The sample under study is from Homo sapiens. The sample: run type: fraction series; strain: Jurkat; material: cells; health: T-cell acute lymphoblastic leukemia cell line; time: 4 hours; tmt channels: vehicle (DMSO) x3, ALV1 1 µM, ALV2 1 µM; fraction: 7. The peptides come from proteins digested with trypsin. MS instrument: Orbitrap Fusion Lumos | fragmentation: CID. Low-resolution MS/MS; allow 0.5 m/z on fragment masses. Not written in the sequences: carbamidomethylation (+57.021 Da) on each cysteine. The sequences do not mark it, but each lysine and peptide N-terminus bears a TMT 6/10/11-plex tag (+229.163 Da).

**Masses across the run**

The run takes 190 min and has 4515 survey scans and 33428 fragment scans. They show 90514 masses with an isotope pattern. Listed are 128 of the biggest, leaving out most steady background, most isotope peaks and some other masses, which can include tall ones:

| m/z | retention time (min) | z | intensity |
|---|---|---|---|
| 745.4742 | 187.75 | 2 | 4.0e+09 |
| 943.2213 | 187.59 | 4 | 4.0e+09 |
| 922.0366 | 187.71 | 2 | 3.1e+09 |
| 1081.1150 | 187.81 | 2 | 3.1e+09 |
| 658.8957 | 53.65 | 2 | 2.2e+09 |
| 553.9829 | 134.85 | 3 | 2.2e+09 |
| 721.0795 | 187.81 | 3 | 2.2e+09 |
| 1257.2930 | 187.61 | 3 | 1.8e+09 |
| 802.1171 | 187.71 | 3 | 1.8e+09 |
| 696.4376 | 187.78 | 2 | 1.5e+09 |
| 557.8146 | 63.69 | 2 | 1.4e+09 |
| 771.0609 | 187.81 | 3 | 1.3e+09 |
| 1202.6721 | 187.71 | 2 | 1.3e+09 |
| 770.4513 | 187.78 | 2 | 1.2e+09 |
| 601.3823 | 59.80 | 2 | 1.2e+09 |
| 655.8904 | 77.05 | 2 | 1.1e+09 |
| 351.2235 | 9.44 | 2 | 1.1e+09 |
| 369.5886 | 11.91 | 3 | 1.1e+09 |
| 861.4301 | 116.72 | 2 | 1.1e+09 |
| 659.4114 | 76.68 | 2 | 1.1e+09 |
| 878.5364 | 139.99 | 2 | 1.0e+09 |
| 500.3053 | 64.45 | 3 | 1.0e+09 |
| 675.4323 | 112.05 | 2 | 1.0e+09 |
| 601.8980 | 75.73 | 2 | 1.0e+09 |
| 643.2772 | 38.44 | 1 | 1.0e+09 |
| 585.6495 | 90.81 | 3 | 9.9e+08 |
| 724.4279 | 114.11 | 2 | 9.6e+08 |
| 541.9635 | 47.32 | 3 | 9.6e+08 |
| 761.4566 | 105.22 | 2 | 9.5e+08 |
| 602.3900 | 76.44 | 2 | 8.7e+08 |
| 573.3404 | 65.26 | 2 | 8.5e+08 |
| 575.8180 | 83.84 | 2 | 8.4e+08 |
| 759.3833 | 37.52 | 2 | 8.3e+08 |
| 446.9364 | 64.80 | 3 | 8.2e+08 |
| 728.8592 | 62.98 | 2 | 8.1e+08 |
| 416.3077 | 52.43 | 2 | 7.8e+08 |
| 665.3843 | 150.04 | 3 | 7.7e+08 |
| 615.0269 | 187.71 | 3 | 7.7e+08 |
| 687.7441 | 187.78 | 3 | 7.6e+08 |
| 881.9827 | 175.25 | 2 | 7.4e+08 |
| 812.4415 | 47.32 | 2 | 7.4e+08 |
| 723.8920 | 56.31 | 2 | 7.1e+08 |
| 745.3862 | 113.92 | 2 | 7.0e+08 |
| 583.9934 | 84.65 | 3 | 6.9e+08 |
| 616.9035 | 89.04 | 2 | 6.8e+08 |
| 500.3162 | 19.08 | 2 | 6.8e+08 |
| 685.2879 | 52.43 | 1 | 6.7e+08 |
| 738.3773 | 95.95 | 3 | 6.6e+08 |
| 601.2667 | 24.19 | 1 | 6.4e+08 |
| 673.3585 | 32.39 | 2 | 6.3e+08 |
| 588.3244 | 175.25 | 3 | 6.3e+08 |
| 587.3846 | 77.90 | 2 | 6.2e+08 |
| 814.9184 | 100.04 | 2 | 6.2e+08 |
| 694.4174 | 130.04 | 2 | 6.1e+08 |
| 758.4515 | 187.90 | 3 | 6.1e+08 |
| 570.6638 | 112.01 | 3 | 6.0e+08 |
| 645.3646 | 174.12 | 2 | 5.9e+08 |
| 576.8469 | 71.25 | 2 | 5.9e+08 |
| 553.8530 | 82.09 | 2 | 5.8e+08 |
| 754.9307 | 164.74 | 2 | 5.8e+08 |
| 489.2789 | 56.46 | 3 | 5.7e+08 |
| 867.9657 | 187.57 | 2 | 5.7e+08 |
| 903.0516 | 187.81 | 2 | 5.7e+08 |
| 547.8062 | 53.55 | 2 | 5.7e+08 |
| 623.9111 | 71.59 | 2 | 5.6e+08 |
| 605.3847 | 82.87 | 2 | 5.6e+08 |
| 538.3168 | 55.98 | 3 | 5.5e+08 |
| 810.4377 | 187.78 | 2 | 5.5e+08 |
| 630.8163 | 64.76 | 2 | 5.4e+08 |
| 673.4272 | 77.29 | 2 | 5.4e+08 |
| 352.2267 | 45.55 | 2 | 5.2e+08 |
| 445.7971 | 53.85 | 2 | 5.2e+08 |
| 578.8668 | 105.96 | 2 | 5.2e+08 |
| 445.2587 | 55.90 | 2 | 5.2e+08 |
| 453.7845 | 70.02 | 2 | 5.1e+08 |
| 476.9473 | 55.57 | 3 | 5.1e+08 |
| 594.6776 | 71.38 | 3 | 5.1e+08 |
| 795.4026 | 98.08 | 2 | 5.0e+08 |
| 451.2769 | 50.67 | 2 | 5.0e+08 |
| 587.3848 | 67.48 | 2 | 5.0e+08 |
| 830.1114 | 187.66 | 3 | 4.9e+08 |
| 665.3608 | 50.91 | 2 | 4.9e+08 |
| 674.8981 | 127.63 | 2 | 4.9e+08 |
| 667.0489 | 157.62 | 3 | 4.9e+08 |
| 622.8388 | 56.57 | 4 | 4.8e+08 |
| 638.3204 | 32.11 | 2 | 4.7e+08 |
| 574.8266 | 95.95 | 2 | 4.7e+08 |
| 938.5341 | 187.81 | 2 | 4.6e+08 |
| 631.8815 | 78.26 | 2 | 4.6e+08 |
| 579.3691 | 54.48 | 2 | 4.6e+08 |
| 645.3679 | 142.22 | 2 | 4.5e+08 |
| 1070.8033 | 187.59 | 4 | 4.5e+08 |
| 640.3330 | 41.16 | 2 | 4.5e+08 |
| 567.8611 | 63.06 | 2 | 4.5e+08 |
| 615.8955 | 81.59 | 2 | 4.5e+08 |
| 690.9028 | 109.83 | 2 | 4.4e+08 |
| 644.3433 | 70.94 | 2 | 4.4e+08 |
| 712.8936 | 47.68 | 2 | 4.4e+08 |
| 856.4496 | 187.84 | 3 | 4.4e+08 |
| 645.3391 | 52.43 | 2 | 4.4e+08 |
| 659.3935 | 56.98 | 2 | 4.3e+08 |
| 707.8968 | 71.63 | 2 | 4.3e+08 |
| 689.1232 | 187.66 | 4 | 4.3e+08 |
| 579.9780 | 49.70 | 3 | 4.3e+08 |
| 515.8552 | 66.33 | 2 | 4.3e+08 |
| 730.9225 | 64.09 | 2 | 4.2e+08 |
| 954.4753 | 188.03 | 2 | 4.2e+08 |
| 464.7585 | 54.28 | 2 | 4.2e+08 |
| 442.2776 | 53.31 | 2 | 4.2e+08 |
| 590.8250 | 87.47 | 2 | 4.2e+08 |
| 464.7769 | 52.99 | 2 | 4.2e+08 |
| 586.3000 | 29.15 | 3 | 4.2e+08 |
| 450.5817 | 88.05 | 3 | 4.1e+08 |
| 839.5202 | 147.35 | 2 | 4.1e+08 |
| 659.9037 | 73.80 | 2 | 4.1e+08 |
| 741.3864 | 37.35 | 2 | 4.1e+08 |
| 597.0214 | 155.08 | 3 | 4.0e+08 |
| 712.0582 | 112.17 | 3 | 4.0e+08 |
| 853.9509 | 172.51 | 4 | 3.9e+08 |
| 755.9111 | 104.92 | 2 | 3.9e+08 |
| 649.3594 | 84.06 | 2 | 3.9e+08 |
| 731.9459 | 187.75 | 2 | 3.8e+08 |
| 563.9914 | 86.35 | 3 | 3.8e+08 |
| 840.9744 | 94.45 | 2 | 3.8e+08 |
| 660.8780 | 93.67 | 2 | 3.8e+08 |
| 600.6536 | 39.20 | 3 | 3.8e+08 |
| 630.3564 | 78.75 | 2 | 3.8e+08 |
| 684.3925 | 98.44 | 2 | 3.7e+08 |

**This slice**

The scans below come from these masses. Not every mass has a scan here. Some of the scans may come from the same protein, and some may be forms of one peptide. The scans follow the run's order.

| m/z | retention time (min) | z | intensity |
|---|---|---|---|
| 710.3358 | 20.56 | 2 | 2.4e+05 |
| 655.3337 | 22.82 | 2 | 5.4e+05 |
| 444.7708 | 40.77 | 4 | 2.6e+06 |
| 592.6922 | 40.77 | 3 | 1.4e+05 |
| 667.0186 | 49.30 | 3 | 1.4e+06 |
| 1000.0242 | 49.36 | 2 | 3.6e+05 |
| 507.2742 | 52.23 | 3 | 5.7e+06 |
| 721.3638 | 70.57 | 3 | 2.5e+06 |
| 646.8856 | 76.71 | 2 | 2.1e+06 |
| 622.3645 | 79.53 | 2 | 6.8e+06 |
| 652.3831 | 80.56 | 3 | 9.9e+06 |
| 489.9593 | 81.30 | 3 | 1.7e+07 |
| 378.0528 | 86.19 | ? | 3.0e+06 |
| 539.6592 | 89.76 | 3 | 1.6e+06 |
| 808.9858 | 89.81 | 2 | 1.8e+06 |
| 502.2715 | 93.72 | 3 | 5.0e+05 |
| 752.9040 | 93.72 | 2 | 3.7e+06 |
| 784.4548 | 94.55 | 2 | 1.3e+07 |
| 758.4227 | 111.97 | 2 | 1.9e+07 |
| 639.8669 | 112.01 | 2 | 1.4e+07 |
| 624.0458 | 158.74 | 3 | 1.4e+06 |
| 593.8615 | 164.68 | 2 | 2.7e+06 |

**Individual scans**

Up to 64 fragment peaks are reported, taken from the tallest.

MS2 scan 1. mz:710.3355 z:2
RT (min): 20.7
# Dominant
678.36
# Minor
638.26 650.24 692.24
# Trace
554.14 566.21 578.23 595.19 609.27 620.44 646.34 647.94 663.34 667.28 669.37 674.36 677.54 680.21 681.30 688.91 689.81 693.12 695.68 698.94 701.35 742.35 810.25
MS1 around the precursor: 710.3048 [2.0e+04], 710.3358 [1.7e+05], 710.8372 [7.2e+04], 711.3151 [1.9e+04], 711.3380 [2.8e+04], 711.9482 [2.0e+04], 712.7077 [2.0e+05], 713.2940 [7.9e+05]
Assignments: y6 = 678.36; b4 = 742.35; parent-H2O²⁺ = 701.35
Proposed sequence: YSM[Oxidation]DSLSSER, low, 60%
Protein: Eomesodermin homolog (EOMES, O95936), if the peptide is right

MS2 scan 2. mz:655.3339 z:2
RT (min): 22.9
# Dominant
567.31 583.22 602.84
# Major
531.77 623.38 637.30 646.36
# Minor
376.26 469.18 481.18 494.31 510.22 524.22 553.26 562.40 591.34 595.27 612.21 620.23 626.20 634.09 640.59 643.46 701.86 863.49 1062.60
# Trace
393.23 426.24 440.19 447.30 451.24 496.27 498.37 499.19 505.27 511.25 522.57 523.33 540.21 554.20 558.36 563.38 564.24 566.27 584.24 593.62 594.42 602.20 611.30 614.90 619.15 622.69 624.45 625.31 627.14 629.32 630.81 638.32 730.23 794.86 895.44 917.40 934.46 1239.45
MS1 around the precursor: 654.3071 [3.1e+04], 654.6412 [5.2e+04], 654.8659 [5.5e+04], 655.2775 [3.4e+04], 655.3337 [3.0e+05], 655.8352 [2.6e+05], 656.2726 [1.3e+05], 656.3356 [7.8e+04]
Assignments: y5 = 376.26; y6 = 447.30; b2 = 494.31; b3 = 591.34; b6 = 863.49; b7 = 934.46; b9 = 1062.60; y7-NH3 = 558.36; parent-H2O²⁺ = 646.36
Proposed sequence: YTPSGQAGAAAS, fairly high, 90%
Protein: Fructose-bisphosphate aldolase A (ALDOA, P04075)

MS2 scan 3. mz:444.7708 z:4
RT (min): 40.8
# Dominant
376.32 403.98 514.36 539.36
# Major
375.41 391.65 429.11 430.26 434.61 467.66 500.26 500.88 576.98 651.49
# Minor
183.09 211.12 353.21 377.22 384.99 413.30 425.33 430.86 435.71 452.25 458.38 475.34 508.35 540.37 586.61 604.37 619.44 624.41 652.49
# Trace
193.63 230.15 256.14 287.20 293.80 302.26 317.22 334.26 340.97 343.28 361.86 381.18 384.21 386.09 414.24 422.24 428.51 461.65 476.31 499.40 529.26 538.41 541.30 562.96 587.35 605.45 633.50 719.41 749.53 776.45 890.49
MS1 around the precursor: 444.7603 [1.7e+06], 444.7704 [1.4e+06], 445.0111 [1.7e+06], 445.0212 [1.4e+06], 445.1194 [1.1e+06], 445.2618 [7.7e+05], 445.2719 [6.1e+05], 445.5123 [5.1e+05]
Assignments: y1 = 376.32; y2 = 475.34; y3 = 604.37; y4 = 719.41; y5 = 776.45; b4²⁺ = 500.88; b6³⁺ = 391.65; b7²⁺ = 651.49; b7³⁺ = 434.61; b8³⁺ = 467.66; y2-NH3 = 458.38; y1 iso1 = 377.22; y2 iso1 = 476.31; y3 iso1 = 605.45
Proposed sequence: KYHIGDEVK, fairly high, 95%
Protein: Protein RRP5 homolog (PDCD11, Q14690)

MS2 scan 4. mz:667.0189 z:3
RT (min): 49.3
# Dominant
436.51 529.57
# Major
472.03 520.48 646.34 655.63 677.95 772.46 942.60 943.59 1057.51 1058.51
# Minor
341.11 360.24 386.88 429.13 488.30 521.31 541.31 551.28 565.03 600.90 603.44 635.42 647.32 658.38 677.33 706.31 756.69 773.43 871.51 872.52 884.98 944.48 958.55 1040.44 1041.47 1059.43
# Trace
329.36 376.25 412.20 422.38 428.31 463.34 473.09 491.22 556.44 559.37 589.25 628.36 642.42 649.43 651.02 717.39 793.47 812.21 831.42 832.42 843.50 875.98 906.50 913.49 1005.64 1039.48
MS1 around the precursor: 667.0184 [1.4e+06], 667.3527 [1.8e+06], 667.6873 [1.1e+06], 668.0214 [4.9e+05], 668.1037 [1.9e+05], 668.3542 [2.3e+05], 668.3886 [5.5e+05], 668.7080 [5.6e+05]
Assignments: y3 = 360.24; y4 = 488.30; y5 = 589.25; y6 = 646.34; y7 = 717.39; y8 = 831.42; y10 = 1057.51; y10²⁺ = 529.57; y11²⁺ = 565.03; b3 = 559.37; b4 = 658.38; b5 = 772.46; b6 = 871.51; b6²⁺ = 436.51; b7 = 942.60; b11²⁺ = 677.33; y6-H2O = 628.36; y10-NH3 = 1040.44; b3-H2O = 541.31; b7²⁺ or y9-H2O²⁺ = 472.03; b8²⁺ or y10-H2O²⁺ = 520.48; y6 iso1 = 647.32; y10-NH3 iso1 = 1041.47
Proposed sequence: IESVNVAPENAGTQQGR, high, 99%
Protein: Transcription factor E2F8 (E2F8, A0AVK6)

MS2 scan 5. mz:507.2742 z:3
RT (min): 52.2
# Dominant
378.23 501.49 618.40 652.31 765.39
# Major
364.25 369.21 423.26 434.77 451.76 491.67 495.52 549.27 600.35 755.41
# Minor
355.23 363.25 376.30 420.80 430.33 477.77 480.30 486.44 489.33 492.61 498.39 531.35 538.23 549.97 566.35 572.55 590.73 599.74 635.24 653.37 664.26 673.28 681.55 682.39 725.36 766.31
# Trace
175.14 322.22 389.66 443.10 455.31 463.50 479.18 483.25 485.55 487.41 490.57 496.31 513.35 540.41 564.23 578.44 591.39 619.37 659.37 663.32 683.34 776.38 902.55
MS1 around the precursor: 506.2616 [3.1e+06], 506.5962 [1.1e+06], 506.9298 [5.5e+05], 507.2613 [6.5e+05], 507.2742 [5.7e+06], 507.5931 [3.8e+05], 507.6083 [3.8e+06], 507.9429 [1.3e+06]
Assignments: y1 = 175.14; y2 = 322.22; y3 = 423.26; y4 = 538.23; y5 = 652.31; y6 = 765.39; y7 = 902.55; y7²⁺ = 451.76; y8²⁺ = 495.52; y9³⁺ = 364.25; b2 = 430.33; b3 = 531.35; b4 = 618.40; b5 = 755.41; b5²⁺ = 378.23; b6²⁺ = 434.77; b7²⁺ = 491.67; b8²⁺ = 549.27; y8-H2O²⁺ = 486.44; b3-H2O = 513.35; b5-H2O²⁺ = 369.21; b9-H2O²⁺ = 590.73; parent-H2O³⁺ = 501.49; b4 iso1 = 619.37; y5 iso1 = 653.37; y6 iso1 = 766.31
Proposed sequence: SLTSHLNDTFR, high, 99%
Protein: Protein RRP5 homolog (PDCD11, Q14690)

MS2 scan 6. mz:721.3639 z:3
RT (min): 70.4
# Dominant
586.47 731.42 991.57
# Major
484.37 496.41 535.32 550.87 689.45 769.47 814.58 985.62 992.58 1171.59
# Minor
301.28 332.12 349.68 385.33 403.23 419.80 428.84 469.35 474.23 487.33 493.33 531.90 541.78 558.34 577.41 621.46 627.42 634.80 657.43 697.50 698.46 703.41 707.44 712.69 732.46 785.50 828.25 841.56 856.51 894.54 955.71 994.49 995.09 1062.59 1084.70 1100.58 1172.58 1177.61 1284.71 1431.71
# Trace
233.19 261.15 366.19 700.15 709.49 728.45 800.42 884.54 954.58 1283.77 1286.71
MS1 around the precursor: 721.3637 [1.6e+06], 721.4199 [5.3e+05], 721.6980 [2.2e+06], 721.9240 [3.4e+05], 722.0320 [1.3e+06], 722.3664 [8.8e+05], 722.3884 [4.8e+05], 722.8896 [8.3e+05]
Assignments: y4 = 535.32; y6 = 731.42; y7 = 894.54; y8 = 991.57; y8²⁺ = 496.41; y9 = 1062.59; y9²⁺ = 531.90; y10 = 1177.61; y12²⁺ = 697.50; b1 = 301.28; b3 = 469.35; b5 = 627.42; b6 = 698.46; b6²⁺ = 349.68; b7 = 769.47; b7²⁺ = 385.33; b8 = 856.51; b8²⁺ = 428.84; b9²⁺ = 493.33; b10 = 1100.58; b10²⁺ = 550.87; b11 = 1171.59; b11²⁺ = 586.47; b12²⁺ = 634.80; b13 = 1431.71; b15²⁺ = 814.58; b18²⁺ = 994.49; b9-H2O²⁺ = 484.37; b10-H2O²⁺ = 541.78; b11-H2O²⁺ = 577.41; b13-H2O²⁺ = 707.44; b9 or b18-H2O²⁺ = 985.62; y6 iso1 = 732.46; y8 iso1 = 992.58; b11 iso1 = 1172.58
Proposed sequence: APASAAASEDAPYPVCTVR, high, 99%
Protein: Ubiquitin-like modifier-activating enzyme 7 (UBA7, P41226)

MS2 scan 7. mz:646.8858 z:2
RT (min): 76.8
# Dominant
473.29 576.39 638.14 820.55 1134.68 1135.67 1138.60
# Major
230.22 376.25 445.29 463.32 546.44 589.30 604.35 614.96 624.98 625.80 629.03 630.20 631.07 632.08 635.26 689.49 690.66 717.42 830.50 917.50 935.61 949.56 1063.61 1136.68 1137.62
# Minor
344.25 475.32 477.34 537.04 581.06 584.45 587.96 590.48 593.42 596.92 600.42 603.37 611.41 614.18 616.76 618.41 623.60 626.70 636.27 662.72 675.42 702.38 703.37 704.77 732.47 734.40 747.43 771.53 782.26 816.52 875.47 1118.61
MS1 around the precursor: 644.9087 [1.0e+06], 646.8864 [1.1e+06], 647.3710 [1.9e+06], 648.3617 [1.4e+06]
Assignments: y1 = 376.25; y2 = 463.32; y3 = 576.39; y4 = 689.49; y5 = 820.55; y6 = 949.56; y6²⁺ = 475.32; b1 = 344.25; b2 = 473.29; b3 = 604.35; b4 = 717.42; b5 = 830.50; b6 = 917.50; a2 or y2-H2O = 445.29; parent-H2O²⁺ = 638.14; y4 iso1 = 690.66
Proposed sequence: NEMLLSK, high, 99%
Protein: Coiled-coil domain-containing protein 93 (CCDC93, Q567U6)

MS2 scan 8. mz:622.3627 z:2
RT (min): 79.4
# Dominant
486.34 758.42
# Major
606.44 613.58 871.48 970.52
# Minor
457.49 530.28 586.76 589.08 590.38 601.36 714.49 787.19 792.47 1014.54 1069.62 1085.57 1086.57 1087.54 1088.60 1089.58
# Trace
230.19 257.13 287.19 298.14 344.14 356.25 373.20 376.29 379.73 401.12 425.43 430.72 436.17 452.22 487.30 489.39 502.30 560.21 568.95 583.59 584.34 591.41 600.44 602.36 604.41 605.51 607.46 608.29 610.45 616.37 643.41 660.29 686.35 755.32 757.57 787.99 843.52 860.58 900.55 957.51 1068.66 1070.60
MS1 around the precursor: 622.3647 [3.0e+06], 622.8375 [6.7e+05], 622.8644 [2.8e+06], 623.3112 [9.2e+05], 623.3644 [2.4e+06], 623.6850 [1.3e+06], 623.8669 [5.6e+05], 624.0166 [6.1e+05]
Assignments: y4 = 486.34; y5 = 601.36; y6 = 714.49; y9 = 957.51; b4 = 530.28; b5 = 643.41; b6 = 758.42; b7 = 871.48; b8 = 970.52; b9 = 1069.62; y2-NH3 = 257.13; parent-H2O²⁺ = 613.58; y4 iso1 = 487.30; y5 iso1 = 602.36; b9 iso1 = 1070.60
Proposed sequence: GGGELDLVVR, high, 99%
Protein: Tubulin epsilon and delta complex protein 1 (TEDC1, Q86SX3)

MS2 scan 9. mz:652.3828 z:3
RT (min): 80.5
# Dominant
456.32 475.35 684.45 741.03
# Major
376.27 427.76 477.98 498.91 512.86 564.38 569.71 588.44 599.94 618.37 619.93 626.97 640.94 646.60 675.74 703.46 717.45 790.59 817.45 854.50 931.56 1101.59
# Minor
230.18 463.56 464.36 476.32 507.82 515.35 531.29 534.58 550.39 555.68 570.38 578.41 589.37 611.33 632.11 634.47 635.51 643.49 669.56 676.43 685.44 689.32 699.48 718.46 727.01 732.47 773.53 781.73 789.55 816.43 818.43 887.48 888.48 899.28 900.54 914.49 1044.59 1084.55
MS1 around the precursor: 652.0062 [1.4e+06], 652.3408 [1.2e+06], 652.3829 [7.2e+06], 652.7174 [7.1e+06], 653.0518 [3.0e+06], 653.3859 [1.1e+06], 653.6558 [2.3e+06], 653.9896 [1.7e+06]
Assignments: y1 = 376.27; y2 = 475.35; y3 = 588.44; y4 = 703.46; y5 = 817.45; y6 = 931.56; y7 = 1044.59; y8 = 1101.59; y9²⁺ = 619.93; y10²⁺ = 669.56; b3 = 531.29; b4 = 618.37; b5 = 717.45; b6 = 854.50; b6²⁺ = 427.76; b7²⁺ = 456.32; b8²⁺ = 512.86; b9²⁺ = 569.71; b10²⁺ = 626.97; b11²⁺ = 684.45; b12²⁺ = 741.03; b13²⁺ = 790.59; y6-NH3 = 914.49; b5-H2O = 699.48; parent-H2O³⁺ = 646.60; y2 iso1 = 476.32; y3 iso1 = 589.37; b5 iso1 = 718.46; y5 iso1 = 818.43
Proposed sequence: TISSVHGLNNDIVK, high, 99%
Protein: Cytosolic carboxypeptidase 1 (AGTPBP1, Q9UPW5)

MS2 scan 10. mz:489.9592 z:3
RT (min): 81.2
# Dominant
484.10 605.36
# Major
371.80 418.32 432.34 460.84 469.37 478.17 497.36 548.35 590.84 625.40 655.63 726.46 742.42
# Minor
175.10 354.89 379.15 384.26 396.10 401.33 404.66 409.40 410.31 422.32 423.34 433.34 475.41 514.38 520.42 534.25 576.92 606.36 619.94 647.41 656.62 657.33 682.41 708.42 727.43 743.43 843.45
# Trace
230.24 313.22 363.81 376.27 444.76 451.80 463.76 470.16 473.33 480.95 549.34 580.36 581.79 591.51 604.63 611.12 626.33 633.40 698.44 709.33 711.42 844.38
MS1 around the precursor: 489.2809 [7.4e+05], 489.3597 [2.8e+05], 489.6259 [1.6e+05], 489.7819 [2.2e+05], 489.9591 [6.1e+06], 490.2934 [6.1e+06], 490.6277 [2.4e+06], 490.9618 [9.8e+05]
Assignments: y1 = 175.10; y3 = 401.33; y4 = 548.35; y5 = 605.36; y6 = 742.42; y6²⁺ = 371.80; y7 = 843.45; y7²⁺ = 422.32; b2 = 384.26; b3 = 497.36; b4 = 625.40; b5 = 726.46; b6²⁺ = 432.34; b7²⁺ = 460.84; b9²⁺ = 590.84; b10²⁺ = 647.41; b5-H2O = 708.42; a3 = 469.37; parent-H2O³⁺ = 484.10; y4 iso1 = 549.34; y5 iso1 = 606.36; b4 iso1 = 626.33; b5-H2O iso1 = 709.33; b5 iso1 = 727.43; y6 iso1 = 743.43; y7 iso1 = 844.38
Proposed sequence: PGLQTHGFIIR, high, 99%
Protein: Protein RRP5 homolog (PDCD11, Q14690)

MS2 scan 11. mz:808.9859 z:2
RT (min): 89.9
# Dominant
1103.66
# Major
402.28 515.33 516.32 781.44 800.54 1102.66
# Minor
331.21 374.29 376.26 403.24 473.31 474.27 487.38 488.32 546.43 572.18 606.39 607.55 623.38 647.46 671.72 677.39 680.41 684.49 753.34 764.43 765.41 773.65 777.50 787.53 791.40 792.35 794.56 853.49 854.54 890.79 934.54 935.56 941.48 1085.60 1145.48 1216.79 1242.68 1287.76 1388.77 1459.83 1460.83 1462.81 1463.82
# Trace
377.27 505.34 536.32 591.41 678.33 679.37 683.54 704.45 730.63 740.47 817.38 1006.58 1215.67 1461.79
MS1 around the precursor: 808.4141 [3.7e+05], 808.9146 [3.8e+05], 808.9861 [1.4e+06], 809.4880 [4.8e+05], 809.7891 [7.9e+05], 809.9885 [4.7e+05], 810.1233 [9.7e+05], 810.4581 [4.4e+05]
Assignments: y1 = 376.26; y2 = 505.34; y3 = 606.39; y4 = 677.39; y5 = 764.43; y7 = 934.54; y9 = 1102.66; y10 = 1215.67; b1 = 331.21; b2 = 402.28; b3 = 515.33; b5 = 683.54; b6 = 740.47; b7 = 853.49; y9-NH3 = 1085.60; a2 = 374.29; a3 = 487.38; y1 iso1 = 377.27; b2 iso1 = 403.24
Proposed sequence: TALPAGLSATEK, high, 99%
Protein: Coiled-coil domain-containing protein 93 (CCDC93, Q567U6)

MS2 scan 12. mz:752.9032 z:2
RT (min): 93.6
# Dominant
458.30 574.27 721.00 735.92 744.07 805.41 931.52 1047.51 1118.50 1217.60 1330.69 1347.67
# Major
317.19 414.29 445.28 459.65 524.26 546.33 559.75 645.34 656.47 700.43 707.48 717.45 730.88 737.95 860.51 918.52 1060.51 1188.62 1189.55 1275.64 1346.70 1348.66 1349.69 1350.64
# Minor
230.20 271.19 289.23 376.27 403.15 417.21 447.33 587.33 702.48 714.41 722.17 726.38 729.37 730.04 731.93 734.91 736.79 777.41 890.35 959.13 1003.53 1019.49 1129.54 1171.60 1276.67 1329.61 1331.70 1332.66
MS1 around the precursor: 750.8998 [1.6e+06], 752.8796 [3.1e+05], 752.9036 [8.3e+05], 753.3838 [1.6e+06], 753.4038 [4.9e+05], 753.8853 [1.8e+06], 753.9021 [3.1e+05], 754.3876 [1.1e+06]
Assignments: y4 = 458.30; y5 = 587.33; y6 = 700.43; y7 = 860.51; y8 = 931.52; y9 = 1060.51; y10 = 1188.62; b1 = 317.19; b2 = 445.28; b3 = 574.27; b4 = 645.34; b5 = 805.41; b6 = 918.52; b7 = 1047.51; b8 = 1118.50; b9 = 1217.60; b10 = 1330.69; y2-NH3 = 271.19; y10-NH3 = 1171.60; a1 = 289.23; a2 = 417.21; a3 = 546.33; a5 = 777.41; a7 = 1019.49; parent-H2O²⁺ = 744.07; y10 iso1 = 1189.55; b10 iso1 = 1331.70
Proposed sequence: SQEACLEAVLR, high, 99%
Protein: Tubulin epsilon and delta complex protein 1 (TEDC1, Q86SX3)

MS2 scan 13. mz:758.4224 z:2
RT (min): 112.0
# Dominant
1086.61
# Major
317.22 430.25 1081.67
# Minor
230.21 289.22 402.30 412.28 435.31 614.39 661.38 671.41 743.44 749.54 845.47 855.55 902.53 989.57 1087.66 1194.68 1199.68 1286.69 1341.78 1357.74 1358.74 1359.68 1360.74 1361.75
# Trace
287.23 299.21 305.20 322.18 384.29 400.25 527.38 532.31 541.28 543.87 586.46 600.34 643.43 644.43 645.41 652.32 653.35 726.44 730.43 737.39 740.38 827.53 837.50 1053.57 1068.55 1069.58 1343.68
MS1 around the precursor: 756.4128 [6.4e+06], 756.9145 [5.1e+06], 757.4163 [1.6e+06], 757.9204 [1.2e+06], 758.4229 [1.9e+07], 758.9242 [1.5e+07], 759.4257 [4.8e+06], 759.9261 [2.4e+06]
Assignments: y2 = 322.18; y3 = 435.31; y5 = 661.38; y7 = 845.47; y8 = 902.53; y9 = 989.57; y10 = 1086.61; y11 = 1199.68; y11²⁺ = 600.34; b1 = 317.22; b2 = 430.25; b3 = 527.38; b4 = 614.39; b5 = 671.41; b7 = 855.55; b9 = 1081.67; b10 = 1194.68; b11 = 1341.78; y5-NH3 = 644.43; y6-H2O = 730.43; y10-H2O = 1068.55; b2-H2O = 412.28; b7-H2O = 837.50; a1 = 289.22; a2 = 402.30; parent-H2O²⁺ = 749.54; y10 iso1 = 1087.66
Proposed sequence: SLPSGPSPEIFR, high, 99%
Protein: Tubulin epsilon and delta complex protein 1 (TEDC1, Q86SX3)

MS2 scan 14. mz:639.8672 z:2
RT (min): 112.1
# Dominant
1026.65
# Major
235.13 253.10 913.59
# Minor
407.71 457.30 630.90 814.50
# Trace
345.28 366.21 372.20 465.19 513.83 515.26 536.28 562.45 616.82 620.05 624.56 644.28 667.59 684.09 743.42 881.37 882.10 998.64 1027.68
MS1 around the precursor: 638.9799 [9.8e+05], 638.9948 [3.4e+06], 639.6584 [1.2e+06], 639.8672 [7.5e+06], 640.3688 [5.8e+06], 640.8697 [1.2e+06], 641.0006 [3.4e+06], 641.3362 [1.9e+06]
Assignments: y2 = 253.10; y3 = 366.21; b3 = 515.26; b4 = 644.28; b5 = 743.42; b6 = 814.50; b7 = 913.59; b8 = 1026.65; y2-H2O = 235.13; parent-H2O²⁺ = 630.90; b8 iso1 = 1027.68
Proposed sequence: DGLEVAVLPH, high, 99%
Protein: Protein RRP5 homolog (PDCD11, Q14690)

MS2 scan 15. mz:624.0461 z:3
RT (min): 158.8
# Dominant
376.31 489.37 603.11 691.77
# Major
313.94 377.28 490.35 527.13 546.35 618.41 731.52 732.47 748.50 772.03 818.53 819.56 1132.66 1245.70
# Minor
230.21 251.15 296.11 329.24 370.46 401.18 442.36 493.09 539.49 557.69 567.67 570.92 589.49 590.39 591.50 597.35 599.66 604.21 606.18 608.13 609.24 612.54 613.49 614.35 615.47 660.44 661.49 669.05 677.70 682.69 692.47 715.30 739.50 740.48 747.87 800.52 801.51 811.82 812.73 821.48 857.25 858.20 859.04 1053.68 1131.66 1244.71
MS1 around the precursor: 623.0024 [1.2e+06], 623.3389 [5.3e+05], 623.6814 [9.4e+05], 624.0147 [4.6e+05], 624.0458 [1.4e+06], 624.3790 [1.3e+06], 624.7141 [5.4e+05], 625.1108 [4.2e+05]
Assignments: y1 = 376.31; y2 = 489.37; y3²⁺ = 313.94; y4 = 739.50; y4²⁺ = 370.46; y7²⁺ = 527.13; y9²⁺ = 606.18; y11²⁺ = 715.30; b1 = 329.24; b2 = 442.36; b3 = 589.49; b4 = 660.44; b5 = 731.52; b6 = 818.53; b9 = 1131.66; b10 = 1244.71; b11²⁺ = 691.77; b12²⁺ = 747.87; b6-H2O = 800.52; b11-H2O²⁺ = 682.69; parent-H2O³⁺ = 618.41; y1 iso1 = 377.28; y2 iso1 = 490.35; b4 iso1 = 661.49; y4 iso1 = 740.48
Proposed sequence: VLFAASPSELHLK, high, 99%
Protein: RNA 3'-terminal phosphate cyclase (RTCA, O00442)

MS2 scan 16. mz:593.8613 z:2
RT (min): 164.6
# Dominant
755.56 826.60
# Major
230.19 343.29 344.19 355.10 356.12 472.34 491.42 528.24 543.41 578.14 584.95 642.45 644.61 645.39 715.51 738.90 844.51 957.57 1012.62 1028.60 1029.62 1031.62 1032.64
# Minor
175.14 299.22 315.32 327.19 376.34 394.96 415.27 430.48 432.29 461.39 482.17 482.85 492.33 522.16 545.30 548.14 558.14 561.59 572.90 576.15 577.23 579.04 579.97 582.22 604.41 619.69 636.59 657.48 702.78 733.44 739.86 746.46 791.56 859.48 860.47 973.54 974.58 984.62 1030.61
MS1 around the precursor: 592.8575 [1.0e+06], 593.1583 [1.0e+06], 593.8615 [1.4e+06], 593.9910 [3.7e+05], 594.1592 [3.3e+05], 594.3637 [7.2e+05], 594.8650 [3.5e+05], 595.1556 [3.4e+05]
Assignments: y1 = 175.14; y3 = 432.29; y4 = 545.30; y6 = 715.51; y7 = 844.51; b1 = 343.29; b2 = 472.34; b3 = 543.41; b4 = 642.45; b5 = 755.56; b6 = 826.60; b7 = 1012.62; y2-NH3 = 344.19; y3-NH3 = 415.27; a1 = 315.32; a7 = 984.62; parent-H2O²⁺ = 584.95
Proposed sequence: LEAVLAWR, high, 99%
Protein: Tubulin epsilon and delta complex protein 1 (TEDC1, Q86SX3)

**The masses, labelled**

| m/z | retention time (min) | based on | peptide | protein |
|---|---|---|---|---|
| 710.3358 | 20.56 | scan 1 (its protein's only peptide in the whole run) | YSM[Oxidation]DSLSSER (uncertain) | EOMES, if the peptide is right (rests on one peptide) |
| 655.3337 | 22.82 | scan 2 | YTPSGQAGAAAS | ALDOA |
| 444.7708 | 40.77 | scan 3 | KYHIGDEVK | PDCD11 |
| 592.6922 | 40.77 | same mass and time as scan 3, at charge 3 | KYHIGDEVK | PDCD11 |
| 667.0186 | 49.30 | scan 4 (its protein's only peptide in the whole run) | IESVNVAPENAGTQQGR | E2F8 (rests on one peptide) |
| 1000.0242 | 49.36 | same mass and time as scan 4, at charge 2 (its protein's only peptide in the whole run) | IESVNVAPENAGTQQGR | E2F8 (rests on one peptide) |
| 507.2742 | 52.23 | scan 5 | SLTSHLNDTFR | PDCD11 |
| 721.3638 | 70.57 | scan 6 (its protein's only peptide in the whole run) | APASAAASEDAPYPVCTVR | UBA7 (rests on one peptide) |
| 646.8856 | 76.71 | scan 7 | NEMLLSK | CCDC93 |
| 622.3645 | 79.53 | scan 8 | GGGELDLVVR | TEDC1 |
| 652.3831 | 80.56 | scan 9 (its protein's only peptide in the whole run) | TISSVHGLNNDIVK | AGTPBP1 (rests on one peptide) |
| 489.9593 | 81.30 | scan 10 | PGLQTHGFIIR | PDCD11 |
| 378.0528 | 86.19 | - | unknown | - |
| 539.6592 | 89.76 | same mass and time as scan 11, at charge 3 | TALPAGLSATEK | CCDC93 |
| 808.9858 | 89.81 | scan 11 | TALPAGLSATEK | CCDC93 |
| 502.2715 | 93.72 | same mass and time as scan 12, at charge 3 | SQEACLEAVLR | TEDC1 |
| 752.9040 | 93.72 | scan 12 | SQEACLEAVLR | TEDC1 |
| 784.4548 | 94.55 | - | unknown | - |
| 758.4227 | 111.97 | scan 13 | SLPSGPSPEIFR | TEDC1 |
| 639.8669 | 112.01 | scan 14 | DGLEVAVLPH | PDCD11 |
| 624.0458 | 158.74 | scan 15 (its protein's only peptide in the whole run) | VLFAASPSELHLK | RTCA (rests on one peptide) |
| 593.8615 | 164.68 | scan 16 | LEAVLAWR | TEDC1 |

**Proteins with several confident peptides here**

- Scans 3, 5, 10 and 14: 4 peptides of Protein RRP5 homolog (PDCD11, Q14690). These scans cover residues 496-504, 541-551, 649-658 and 954-964 of its 1871 residues.
- Scans 7 and 11: 2 peptides of Coiled-coil domain-containing protein 93 (CCDC93, Q567U6). These scans cover residues 225-236 and 619-625 of its 631 residues.
- Scans 8, 12, 13 and 16: 4 peptides of Tubulin epsilon and delta complex protein 1 (TEDC1, Q86SX3). These scans cover residues 29-40, 309-316, 354-363 and 457-467 of its 495 residues.